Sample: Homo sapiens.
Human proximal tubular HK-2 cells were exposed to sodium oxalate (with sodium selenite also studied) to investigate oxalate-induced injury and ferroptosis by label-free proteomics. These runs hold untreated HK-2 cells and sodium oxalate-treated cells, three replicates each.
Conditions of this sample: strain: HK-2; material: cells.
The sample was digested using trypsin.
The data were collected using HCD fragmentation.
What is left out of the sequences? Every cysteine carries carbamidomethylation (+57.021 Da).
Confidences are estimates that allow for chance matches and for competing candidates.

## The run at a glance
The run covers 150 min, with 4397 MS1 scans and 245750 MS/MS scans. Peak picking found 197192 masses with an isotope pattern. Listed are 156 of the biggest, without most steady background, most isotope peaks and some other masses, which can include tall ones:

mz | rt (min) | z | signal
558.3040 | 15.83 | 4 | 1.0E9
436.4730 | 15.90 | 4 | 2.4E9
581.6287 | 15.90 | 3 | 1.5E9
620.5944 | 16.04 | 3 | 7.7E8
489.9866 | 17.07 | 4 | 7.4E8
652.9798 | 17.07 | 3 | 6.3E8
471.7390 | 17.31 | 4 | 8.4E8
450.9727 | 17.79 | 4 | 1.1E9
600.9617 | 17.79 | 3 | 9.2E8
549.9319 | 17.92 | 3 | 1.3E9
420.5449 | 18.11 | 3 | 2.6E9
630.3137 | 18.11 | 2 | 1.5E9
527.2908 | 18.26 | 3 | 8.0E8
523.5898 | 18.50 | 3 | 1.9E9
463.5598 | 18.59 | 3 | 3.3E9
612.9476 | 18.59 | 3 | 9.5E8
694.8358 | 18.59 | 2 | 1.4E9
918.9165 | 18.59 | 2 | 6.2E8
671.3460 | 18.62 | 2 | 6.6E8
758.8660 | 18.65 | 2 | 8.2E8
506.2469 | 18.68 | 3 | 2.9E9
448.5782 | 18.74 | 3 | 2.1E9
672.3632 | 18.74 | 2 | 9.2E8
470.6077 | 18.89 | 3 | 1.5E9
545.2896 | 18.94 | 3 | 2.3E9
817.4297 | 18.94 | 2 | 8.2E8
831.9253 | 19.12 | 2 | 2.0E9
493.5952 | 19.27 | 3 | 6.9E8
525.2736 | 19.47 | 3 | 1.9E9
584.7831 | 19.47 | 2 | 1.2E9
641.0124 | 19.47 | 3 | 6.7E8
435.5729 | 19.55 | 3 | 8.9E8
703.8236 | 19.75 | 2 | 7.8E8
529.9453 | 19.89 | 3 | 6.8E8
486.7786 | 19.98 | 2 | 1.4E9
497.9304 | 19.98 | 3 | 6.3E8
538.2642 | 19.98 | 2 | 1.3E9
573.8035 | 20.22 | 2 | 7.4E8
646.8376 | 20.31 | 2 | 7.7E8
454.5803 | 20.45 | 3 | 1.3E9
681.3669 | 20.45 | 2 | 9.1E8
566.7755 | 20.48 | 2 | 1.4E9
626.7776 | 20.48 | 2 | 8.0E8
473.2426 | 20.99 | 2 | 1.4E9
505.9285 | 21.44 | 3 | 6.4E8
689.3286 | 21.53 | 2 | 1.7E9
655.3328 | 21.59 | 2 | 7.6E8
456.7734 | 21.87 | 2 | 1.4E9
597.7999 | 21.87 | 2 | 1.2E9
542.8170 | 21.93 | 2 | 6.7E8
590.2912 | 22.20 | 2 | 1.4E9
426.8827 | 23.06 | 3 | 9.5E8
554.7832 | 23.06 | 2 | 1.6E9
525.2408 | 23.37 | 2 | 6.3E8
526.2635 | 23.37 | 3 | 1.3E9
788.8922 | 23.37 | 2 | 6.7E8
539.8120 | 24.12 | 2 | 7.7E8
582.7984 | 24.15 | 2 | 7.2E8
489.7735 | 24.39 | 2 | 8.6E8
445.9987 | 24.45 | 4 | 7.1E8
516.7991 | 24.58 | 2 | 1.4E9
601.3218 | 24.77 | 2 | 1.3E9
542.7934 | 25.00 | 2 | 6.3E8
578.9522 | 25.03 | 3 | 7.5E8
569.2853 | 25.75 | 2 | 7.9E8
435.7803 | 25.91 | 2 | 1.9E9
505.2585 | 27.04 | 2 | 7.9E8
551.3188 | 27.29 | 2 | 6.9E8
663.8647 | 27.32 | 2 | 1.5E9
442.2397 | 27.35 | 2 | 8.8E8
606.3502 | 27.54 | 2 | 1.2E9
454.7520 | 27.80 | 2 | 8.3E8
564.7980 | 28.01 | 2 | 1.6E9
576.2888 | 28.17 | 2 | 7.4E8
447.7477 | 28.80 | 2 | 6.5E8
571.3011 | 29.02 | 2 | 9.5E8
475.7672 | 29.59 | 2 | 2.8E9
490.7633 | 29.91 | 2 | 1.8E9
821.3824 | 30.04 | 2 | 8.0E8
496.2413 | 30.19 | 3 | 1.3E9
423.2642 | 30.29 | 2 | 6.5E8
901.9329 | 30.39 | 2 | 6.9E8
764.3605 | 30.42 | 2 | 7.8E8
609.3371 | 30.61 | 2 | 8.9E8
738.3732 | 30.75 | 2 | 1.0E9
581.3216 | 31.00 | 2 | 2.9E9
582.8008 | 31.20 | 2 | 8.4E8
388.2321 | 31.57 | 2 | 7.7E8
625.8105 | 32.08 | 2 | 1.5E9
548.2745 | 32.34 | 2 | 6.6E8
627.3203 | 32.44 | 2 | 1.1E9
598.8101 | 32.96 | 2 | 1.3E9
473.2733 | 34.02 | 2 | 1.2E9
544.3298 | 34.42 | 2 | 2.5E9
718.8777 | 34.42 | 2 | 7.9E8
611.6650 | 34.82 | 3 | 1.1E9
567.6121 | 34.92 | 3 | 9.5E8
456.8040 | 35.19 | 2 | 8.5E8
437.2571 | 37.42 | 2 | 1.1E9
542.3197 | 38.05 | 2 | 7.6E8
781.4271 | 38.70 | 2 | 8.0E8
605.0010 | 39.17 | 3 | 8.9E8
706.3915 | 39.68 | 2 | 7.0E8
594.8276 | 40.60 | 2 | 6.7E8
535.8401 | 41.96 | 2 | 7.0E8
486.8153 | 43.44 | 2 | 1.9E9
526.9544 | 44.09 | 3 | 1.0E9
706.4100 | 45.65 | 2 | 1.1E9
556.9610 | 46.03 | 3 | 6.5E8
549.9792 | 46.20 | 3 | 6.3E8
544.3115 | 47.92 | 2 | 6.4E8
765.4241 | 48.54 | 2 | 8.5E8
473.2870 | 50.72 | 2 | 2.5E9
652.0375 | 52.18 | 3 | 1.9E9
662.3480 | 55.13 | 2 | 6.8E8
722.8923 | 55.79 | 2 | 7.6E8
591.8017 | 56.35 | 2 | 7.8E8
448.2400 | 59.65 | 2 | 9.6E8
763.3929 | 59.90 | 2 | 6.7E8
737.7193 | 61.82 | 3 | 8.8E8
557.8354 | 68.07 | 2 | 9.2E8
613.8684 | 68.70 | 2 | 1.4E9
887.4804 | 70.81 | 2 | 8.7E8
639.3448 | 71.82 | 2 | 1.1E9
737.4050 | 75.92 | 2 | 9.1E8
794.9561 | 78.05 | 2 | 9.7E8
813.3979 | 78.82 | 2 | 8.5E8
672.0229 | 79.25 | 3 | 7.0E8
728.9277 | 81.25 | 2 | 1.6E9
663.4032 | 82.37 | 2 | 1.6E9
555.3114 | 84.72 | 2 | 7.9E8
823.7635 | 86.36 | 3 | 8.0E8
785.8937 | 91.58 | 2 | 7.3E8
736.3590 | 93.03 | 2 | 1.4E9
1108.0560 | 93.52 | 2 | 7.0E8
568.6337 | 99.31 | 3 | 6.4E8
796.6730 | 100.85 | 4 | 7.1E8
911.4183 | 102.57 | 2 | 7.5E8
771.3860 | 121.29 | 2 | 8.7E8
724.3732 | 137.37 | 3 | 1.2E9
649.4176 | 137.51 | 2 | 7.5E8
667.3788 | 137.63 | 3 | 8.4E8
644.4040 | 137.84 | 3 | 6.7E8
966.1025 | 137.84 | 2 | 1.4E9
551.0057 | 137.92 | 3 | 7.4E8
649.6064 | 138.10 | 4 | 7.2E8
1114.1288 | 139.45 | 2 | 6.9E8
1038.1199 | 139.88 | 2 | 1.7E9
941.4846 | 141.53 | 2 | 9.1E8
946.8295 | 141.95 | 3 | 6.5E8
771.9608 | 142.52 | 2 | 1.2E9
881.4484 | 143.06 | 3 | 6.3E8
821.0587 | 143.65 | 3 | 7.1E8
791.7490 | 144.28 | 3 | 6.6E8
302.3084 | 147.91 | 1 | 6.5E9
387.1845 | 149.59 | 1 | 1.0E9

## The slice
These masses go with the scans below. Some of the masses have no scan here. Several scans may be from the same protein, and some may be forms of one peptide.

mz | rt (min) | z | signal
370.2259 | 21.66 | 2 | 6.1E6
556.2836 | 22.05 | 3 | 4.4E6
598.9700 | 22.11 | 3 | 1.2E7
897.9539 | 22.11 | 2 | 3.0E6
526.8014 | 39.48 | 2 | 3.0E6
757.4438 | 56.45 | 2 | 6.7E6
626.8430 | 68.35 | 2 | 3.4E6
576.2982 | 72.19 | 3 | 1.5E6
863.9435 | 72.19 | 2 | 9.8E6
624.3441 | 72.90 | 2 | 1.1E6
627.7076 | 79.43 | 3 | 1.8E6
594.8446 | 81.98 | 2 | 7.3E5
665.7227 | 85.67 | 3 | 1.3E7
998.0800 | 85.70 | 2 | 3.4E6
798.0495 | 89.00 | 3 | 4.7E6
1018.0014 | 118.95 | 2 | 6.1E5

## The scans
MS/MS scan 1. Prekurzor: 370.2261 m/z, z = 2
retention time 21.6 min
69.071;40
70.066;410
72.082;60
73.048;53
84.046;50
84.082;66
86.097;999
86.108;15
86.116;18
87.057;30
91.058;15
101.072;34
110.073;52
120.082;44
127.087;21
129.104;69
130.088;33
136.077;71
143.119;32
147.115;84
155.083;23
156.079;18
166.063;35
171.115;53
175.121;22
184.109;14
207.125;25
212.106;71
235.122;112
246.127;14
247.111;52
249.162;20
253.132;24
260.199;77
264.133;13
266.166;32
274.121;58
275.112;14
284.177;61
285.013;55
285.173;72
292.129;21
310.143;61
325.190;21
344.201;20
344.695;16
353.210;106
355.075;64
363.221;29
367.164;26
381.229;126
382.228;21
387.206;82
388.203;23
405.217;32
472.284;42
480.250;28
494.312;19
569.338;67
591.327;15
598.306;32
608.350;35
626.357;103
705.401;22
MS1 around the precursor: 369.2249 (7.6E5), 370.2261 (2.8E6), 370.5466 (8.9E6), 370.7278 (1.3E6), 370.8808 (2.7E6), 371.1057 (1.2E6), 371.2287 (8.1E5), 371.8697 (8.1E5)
Top candidate: IGPPDIK (0.95)
Protein: Mitochondrial inner membrane m-AAA protease component AFG3L2 (AFG3L2, Q9Y4W6)
Fragment ions: P immonium = 70.07, K-NH3 immonium = 84.08, L/I immonium = 86.10, internal GP-CO = 127.09, y1-H2O = 129.10, y1-NH3 = 130.09, a2 = 143.12, y1 = 147.12, internal GP = 155.08, b2 = 171.12, y2 = 260.20, y5^2 = 285.17, internal PPD = 310.14, internal GPPD = 367.16, y4 = 472.28, b5 = 480.25, y5 = 569.34, y6-H2O = 608.35, y6 = 626.36

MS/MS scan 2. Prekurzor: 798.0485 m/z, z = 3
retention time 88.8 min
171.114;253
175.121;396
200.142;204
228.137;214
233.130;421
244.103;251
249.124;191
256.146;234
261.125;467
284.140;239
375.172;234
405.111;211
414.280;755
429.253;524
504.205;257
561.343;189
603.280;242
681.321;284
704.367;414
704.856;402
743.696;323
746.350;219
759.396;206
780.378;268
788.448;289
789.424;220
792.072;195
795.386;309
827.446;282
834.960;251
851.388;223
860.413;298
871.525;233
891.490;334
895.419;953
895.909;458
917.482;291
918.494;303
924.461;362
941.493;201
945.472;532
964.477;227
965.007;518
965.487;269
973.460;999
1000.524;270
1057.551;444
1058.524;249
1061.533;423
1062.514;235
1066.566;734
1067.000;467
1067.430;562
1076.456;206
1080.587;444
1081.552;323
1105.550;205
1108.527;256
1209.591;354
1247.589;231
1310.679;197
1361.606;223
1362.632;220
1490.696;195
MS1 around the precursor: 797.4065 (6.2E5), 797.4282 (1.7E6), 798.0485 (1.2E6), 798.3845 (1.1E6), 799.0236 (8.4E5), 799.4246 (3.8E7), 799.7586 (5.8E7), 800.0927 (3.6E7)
Top candidate: YPWGVAEVENGEHCDFTILR (0.99)
Protein: Septin-7 (SEPTIN7, Q16181)
Fragment ions: y1 = 175.12, internal GVA = 228.14, a2 = 233.13, b2 = 261.13, y11^2 = 681.32, y13^2 = 795.39, y14-NH3^2 = 851.39, y15^2 = 895.42, y7 = 924.46, y17-H2O^2 = 964.48, y17^2 = 973.46, y8 = 1061.53, y10 = 1247.59, y11 = 1361.61, y12 = 1490.70

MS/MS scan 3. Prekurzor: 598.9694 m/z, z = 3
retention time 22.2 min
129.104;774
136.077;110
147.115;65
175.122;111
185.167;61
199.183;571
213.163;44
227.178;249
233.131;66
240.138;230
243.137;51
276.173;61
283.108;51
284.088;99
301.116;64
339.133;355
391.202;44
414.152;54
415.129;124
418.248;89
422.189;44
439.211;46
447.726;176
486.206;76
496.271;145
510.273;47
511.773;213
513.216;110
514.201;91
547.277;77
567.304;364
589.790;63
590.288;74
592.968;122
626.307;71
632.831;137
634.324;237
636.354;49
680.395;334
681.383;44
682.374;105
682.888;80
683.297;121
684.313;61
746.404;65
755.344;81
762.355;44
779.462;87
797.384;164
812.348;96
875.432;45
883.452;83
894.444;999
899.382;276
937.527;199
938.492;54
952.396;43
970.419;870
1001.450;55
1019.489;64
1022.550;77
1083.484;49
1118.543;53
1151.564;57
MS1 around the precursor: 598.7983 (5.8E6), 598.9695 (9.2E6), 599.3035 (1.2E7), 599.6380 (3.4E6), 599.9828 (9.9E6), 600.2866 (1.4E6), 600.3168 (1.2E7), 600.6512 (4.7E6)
Top candidate: QGDMVLEKPYSEATAR (0.99)
Protein: Mitochondrial inner membrane m-AAA protease component AFG3L2 (AFG3L2, Q9Y4W6)
Fragment ions: Y immonium = 136.08, y1 = 175.12, b3-H2O = 283.11, b3-NH3 = 284.09, b3 = 301.12, b4-H2O = 414.15, b4-NH3 = 415.13, y4 = 418.25, y8-NH3^2 = 439.21, y8^2 = 447.73, y9^2 = 511.77, b5-H2O = 513.22, b5-NH3 = 514.20, parent-H2O^3 = 592.97, b6-H2O = 626.31, y11^2 = 632.83, y6 = 634.32, y12^2 = 682.37, b7-H2O = 755.34, y7 = 797.38, b8-H2O = 883.45, y8 = 894.44, y9 = 1022.55, y10 = 1151.56

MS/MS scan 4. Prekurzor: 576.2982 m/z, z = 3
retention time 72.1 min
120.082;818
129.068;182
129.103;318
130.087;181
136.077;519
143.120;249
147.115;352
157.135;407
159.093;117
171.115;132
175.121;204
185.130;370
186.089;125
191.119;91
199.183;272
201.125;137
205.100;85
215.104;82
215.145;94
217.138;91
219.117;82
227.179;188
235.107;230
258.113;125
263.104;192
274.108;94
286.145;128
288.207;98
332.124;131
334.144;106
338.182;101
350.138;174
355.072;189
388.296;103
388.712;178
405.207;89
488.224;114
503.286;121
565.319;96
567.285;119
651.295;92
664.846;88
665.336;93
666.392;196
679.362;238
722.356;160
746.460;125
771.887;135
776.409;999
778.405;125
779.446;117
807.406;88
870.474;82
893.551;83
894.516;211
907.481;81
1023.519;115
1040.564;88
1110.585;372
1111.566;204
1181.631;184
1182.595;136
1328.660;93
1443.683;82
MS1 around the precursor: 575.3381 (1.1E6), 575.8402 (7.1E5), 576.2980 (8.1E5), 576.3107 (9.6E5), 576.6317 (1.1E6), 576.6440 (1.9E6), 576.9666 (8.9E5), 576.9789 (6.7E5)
Top candidate: EGYVGFANLPNQVYR (0.90)
Protein: Septin-7 (SEPTIN7, Q16181)
Fragment ions: F immonium = 120.08, Y immonium = 136.08, y1 = 175.12, b3-H2O = 332.12, y2 = 338.18, b3 = 350.14, y6^2 = 388.71, b5-H2O = 488.22, y4 = 565.32, y5 = 679.36, y6 = 776.41

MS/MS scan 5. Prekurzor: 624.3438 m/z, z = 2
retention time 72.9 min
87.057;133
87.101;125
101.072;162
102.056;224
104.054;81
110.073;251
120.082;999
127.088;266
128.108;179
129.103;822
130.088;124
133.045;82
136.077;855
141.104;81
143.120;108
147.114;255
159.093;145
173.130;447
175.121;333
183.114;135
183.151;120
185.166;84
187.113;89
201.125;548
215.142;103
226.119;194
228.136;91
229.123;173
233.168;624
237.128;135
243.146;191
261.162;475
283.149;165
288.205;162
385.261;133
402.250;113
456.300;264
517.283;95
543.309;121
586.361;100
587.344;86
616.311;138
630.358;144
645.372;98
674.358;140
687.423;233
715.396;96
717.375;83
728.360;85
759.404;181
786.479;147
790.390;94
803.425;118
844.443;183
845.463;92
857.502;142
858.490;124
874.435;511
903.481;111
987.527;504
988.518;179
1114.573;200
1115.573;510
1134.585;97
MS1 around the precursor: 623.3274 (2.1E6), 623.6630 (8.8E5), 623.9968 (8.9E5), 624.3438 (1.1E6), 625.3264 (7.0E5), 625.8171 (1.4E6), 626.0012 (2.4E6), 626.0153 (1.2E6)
Top candidate: LFIDEIDAVGR (0.99)
Protein: Mitochondrial inner membrane m-AAA protease component AFG3L2 (AFG3L2, Q9Y4W6)
Fragment ions: E immonium = 102.06, F immonium = 120.08, y1 = 175.12, internal AVG = 228.14, a2 = 233.17, b2-H2O = 243.15, b2 = 261.16, y4 = 402.25, y5 = 517.28, y6 = 630.36, y7 = 759.40, y8 = 874.44, y9 = 987.53, y10 = 1134.59

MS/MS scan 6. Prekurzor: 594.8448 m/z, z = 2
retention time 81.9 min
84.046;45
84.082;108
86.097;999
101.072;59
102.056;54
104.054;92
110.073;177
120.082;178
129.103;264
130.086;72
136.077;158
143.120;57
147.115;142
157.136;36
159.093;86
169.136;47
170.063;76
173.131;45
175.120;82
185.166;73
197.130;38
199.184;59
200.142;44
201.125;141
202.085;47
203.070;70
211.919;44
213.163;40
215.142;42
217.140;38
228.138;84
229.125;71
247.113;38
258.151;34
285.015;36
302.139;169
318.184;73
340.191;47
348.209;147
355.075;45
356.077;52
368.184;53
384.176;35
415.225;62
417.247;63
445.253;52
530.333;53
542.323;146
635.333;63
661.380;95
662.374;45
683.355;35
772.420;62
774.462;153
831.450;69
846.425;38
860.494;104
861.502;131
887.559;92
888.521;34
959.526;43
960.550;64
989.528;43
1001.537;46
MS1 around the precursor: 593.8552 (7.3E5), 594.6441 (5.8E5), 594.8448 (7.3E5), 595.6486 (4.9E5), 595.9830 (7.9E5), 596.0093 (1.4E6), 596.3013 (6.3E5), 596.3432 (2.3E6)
Top candidate: SDVIIMLVGNK (0.99)
Protein: Ras-related protein Rab-6A (RAB6A, P20340) (or a close relative)
Fragment ions: K-NH3 immonium = 84.08, L/I immonium = 86.10, M immonium = 104.05, y1-H2O = 129.10, y1-NH3 = 130.09, y1 = 147.12, b2 = 203.07, b3 = 302.14, y3 = 318.18, b4 = 415.23, y4 = 417.25, y5 = 530.33, y10-H2O^2 = 542.32, y6 = 661.38, y7 = 774.46, y8 = 887.56

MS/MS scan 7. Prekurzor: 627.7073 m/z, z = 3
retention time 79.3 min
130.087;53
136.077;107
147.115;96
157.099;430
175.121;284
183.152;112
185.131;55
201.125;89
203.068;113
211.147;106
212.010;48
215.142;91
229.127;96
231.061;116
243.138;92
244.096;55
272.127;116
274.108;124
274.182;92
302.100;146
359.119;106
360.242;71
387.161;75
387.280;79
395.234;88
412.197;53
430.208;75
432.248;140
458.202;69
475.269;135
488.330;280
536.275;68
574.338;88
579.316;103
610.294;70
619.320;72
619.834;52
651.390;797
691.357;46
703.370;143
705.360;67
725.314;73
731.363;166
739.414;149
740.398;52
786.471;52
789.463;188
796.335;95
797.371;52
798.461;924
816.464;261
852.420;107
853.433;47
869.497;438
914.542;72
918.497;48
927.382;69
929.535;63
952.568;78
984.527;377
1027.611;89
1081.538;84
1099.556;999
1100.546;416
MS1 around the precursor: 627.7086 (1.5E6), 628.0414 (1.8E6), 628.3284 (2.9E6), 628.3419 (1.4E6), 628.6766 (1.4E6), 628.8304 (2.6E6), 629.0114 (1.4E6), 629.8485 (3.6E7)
Top candidate: LPLAVVGSNTIIEVN(deam)GKR (0.85)
Protein: Septin-7 (SEPTIN7, Q16181)
Fragment ions: y1 = 175.12, a2 = 183.15, b2 = 211.15, internal VN(deam)G = 272.13, y3 = 360.24, y4 = 475.27, y5 = 574.34, y6 = 703.37, y7-H2O = 798.46, y7 = 816.46, y8 = 929.54, b10 = 952.57

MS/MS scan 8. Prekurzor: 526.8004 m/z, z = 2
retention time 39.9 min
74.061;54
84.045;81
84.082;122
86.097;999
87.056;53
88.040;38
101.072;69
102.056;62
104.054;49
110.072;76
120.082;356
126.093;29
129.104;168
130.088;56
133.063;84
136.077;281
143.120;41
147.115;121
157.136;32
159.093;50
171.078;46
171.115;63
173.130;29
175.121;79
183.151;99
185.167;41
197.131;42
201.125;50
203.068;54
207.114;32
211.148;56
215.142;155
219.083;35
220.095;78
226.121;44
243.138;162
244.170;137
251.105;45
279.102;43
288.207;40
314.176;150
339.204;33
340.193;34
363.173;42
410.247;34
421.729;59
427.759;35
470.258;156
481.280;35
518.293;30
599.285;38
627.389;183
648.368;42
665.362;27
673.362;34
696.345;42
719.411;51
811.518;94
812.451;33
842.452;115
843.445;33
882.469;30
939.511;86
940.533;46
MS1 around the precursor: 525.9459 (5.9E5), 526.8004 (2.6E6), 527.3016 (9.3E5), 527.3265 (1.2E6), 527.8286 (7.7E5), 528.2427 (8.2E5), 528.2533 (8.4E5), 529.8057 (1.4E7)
Top candidate: LGYAQYLPK (0.99)
Protein: Mitochondrial inner membrane m-AAA protease component AFG3L2 (AFG3L2, Q9Y4W6)
Fragment ions: Q-NH3 immonium = 84.05, K-NH3 immonium = 84.08, L/I immonium = 86.10, Q immonium = 101.07, y1-H2O = 129.10, y1-NH3 = 130.09, Y immonium = 136.08, a2 = 143.12, y1 = 147.12, b2 = 171.12, y2 = 244.17, internal YAQ = 363.17, y8^2 = 470.26, parent-NH3^2 = 518.29, y5 = 648.37, b6 = 696.35, y6 = 719.41, y7 = 882.47, y8 = 939.51

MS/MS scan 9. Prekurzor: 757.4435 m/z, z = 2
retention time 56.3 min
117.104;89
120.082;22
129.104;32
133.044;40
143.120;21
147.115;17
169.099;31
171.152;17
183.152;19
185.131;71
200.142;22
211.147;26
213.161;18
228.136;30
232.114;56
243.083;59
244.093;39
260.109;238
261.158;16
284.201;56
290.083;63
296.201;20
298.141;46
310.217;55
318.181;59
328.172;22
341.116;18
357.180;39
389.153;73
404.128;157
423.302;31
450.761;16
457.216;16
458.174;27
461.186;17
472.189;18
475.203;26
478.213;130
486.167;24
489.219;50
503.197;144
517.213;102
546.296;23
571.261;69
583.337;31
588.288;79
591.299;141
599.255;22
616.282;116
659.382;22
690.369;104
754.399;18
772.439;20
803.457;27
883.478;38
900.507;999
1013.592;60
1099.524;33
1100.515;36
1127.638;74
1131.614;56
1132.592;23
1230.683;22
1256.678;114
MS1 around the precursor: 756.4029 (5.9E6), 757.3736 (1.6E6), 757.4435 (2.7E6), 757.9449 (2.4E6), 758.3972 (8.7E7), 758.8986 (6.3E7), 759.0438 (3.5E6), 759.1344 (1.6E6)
Top candidate: LAVVGSNTIIEVNGK (0.90)
Protein: Septin-7 (SEPTIN7, Q16181)
Fragment ions: y1-H2O = 129.10, y1 = 147.12, b2 = 185.13, b3 = 284.20, y3 = 318.18, y5 = 546.30, y6 = 659.38, y11 = 1131.61, y12 = 1230.68

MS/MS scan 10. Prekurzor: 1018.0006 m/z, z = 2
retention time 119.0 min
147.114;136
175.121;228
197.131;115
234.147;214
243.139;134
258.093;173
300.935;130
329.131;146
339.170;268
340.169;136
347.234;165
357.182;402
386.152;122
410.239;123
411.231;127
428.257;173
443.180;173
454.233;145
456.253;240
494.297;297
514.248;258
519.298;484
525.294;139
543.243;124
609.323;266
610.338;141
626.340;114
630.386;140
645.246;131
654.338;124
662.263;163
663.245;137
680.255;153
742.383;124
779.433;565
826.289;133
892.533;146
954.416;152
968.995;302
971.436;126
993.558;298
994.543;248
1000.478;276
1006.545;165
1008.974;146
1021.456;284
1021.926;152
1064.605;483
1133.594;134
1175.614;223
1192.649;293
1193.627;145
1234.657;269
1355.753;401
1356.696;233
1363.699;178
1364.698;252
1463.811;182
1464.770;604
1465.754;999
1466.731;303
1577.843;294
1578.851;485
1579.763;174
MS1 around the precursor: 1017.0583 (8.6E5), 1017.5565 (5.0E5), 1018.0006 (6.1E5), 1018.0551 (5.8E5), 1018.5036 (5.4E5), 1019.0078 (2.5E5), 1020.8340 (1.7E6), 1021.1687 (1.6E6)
Top candidate: DSFDNTYQATIGIDFLSK (0.99)
Protein: Ras-related protein Rab-6A (RAB6A, P20340) (or a close relative)
Fragment ions: y1 = 147.11, y2 = 234.15, y3 = 347.23, y4 = 494.30, y5 = 609.32, b6 = 680.26, y7 = 779.43, b7-NH3 = 826.29, y9 = 993.56, parent-H2O^2 = 1008.97, y10 = 1064.61, y11-NH3 = 1175.61, y11 = 1192.65

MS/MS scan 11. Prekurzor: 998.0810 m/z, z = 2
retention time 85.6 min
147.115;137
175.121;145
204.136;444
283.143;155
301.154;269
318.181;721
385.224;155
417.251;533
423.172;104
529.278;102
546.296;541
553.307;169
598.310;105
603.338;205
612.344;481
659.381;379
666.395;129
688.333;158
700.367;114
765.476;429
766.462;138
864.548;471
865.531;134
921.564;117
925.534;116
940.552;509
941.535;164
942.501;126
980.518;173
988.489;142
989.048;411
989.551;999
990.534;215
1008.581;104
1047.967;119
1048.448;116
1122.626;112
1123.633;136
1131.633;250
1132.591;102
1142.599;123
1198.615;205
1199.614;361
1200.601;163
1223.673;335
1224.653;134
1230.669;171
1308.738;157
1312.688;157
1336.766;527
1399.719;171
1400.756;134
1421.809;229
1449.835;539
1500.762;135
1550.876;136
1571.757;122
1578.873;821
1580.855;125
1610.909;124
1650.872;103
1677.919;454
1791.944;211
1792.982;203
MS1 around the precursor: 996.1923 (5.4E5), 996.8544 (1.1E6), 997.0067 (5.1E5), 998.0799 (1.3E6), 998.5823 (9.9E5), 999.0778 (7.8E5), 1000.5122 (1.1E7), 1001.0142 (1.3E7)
Compared with scan 9, this peptide measures about 481.28 Da heavier. Recurring here: that scan's y1, y3, y5, y6 and y12. Shifted by that mass: that scan's b2 to 666.40 (b6 here), b3 to 765.48 (b7 here).
Top candidate: DRLPLAVVGSNTIIEVNGK (0.99)
Protein: Septin-7 (SEPTIN7, Q16181)
Fragment ions: y1 = 147.12, y2 = 204.14, y3-NH3 = 301.15, y3 = 318.18, b3 = 385.22, y4 = 417.25, y10-NH3^2 = 529.28, y5 = 546.30, b11-NH3^2 = 553.31, b12-H2O^2 = 603.34, b12^2 = 612.34, y6 = 659.38, b6 = 666.40, b7 = 765.48, b8 = 864.55, b9 = 921.56, y18^2 = 940.55, parent-H2O^2 = 989.05, parent-NH3^2 = 989.55, b10 = 1008.58, b11 = 1122.63, b11 M+1 = 1123.63, b12 = 1223.67, y12 = 1230.67, y13-NH3 = 1312.69, b13 = 1336.77, y14 = 1400.76, b14 = 1449.84, b15 = 1578.87, y16 = 1610.91

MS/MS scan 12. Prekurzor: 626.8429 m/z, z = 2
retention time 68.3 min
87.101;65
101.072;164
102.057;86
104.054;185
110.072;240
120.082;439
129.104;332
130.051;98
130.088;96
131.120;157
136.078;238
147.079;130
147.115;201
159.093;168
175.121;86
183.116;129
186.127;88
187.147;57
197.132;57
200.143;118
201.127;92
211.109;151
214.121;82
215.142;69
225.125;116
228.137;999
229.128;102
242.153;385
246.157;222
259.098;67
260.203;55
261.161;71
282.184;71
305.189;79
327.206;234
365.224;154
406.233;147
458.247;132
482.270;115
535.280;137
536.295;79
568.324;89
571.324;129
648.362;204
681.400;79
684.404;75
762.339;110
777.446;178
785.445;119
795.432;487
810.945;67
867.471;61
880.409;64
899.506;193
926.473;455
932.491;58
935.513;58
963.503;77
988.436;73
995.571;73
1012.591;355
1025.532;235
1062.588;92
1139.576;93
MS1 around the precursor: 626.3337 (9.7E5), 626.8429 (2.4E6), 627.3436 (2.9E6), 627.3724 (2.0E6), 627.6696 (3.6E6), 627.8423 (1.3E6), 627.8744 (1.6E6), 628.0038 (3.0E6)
Top candidate: LNVMFIETSAK (0.99)
Protein: Ras-related protein Rab-6A (RAB6A, P20340) (or a close relative)
Fragment ions: E immonium = 102.06, M immonium = 104.05, F immonium = 120.08, y1-H2O = 129.10, y1-NH3 = 130.09, y1 = 147.12, internal NV-CO = 186.13, a2 = 200.14, y2-NH3 = 201.13, b2-NH3 = 211.11, internal NV = 214.12, b2 = 228.14, internal FI = 261.16, b3 = 327.21, y4 = 406.23, b4 = 458.25, y5 = 535.28, y6 = 648.36, y7 = 795.43, y8 = 926.47, y10 = 1139.58

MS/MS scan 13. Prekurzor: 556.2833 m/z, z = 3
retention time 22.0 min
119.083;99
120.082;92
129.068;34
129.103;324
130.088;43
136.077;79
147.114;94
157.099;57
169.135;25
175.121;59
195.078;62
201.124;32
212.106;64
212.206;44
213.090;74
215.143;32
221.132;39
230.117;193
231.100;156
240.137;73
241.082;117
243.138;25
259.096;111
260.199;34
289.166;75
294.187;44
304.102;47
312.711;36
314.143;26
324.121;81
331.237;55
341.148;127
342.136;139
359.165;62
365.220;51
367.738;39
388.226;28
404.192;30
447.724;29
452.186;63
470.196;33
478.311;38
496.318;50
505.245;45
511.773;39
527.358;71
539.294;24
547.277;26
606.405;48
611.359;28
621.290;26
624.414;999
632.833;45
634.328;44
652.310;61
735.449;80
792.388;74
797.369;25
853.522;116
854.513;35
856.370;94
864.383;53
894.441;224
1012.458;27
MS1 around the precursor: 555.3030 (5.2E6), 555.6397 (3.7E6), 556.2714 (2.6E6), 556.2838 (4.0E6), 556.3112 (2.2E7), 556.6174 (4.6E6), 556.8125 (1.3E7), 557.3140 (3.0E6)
Relative to scan 3, the neutral mass is about 128.06 Da lighter. Shared peaks include scan 3's y1, y6, y7, y8, y8^2, y9^2 and y11^2.
Top candidate: GDMVLEKPYSEATAR (0.85)
Protein: Mitochondrial inner membrane m-AAA protease component AFG3L2 (AFG3L2, Q9Y4W6)
Fragment ions: Y immonium = 136.08, y1 = 175.12, b3 = 304.10, y8^2 = 447.72, y9^2 = 511.77, y5 = 547.28, y11^2 = 632.83, y6 = 634.33, b12-NH3^2 = 652.31, y7 = 797.37, y8 = 894.44

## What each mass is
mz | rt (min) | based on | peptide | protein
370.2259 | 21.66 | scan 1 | IGPPDIK | AFG3L2
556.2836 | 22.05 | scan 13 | GDMVLEKPYSEATAR | AFG3L2
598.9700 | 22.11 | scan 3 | QGDMVLEKPYSEATAR | AFG3L2
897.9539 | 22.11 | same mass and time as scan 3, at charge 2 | QGDMVLEKPYSEATAR | AFG3L2
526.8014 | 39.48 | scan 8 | LGYAQYLPK | AFG3L2
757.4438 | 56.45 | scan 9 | LAVVGSNTIIEVNGK | SEPTIN7
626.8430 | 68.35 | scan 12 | LNVMFIETSAK | RAB6A (or a close relative)
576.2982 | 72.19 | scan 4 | EGYVGFANLPNQVYR | SEPTIN7
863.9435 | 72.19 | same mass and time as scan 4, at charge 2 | EGYVGFANLPNQVYR | SEPTIN7
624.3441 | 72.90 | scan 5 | LFIDEIDAVGR | AFG3L2
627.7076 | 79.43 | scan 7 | LPLAVVGSNTIIEVN(deam)GKR | SEPTIN7
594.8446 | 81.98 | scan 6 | SDVIIMLVGNK | RAB6A (or a close relative)
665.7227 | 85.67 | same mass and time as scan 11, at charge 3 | DRLPLAVVGSNTIIEVNGK | SEPTIN7
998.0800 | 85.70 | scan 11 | DRLPLAVVGSNTIIEVNGK | SEPTIN7
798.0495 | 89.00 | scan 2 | YPWGVAEVENGEHCDFTILR | SEPTIN7
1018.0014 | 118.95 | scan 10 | DSFDNTYQATIGIDFLSK | RAB6A (or a close relative)

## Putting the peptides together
- Scans 1, 3, 5, 8 and 13: 5 peptides of Mitochondrial inner membrane m-AAA protease component AFG3L2 (AFG3L2, Q9Y4W6). These scans cover residues 404-414, 475-481, 603-611 and 680-695 of its 797 residues.
- Scans 2, 4, 7, 9 and 11: 5 peptides of Septin-7 (SEPTIN7, Q16181). These scans cover residues 28-42, 242-261 and 267-286 of its 437 residues.
- Scans 6, 10 and 12: 3 peptides of Ras-related protein Rab-6A (RAB6A, P20340). These scans cover residues 36-53, 117-127 and 148-158 of its 208 residues. Each could also come from a close relative.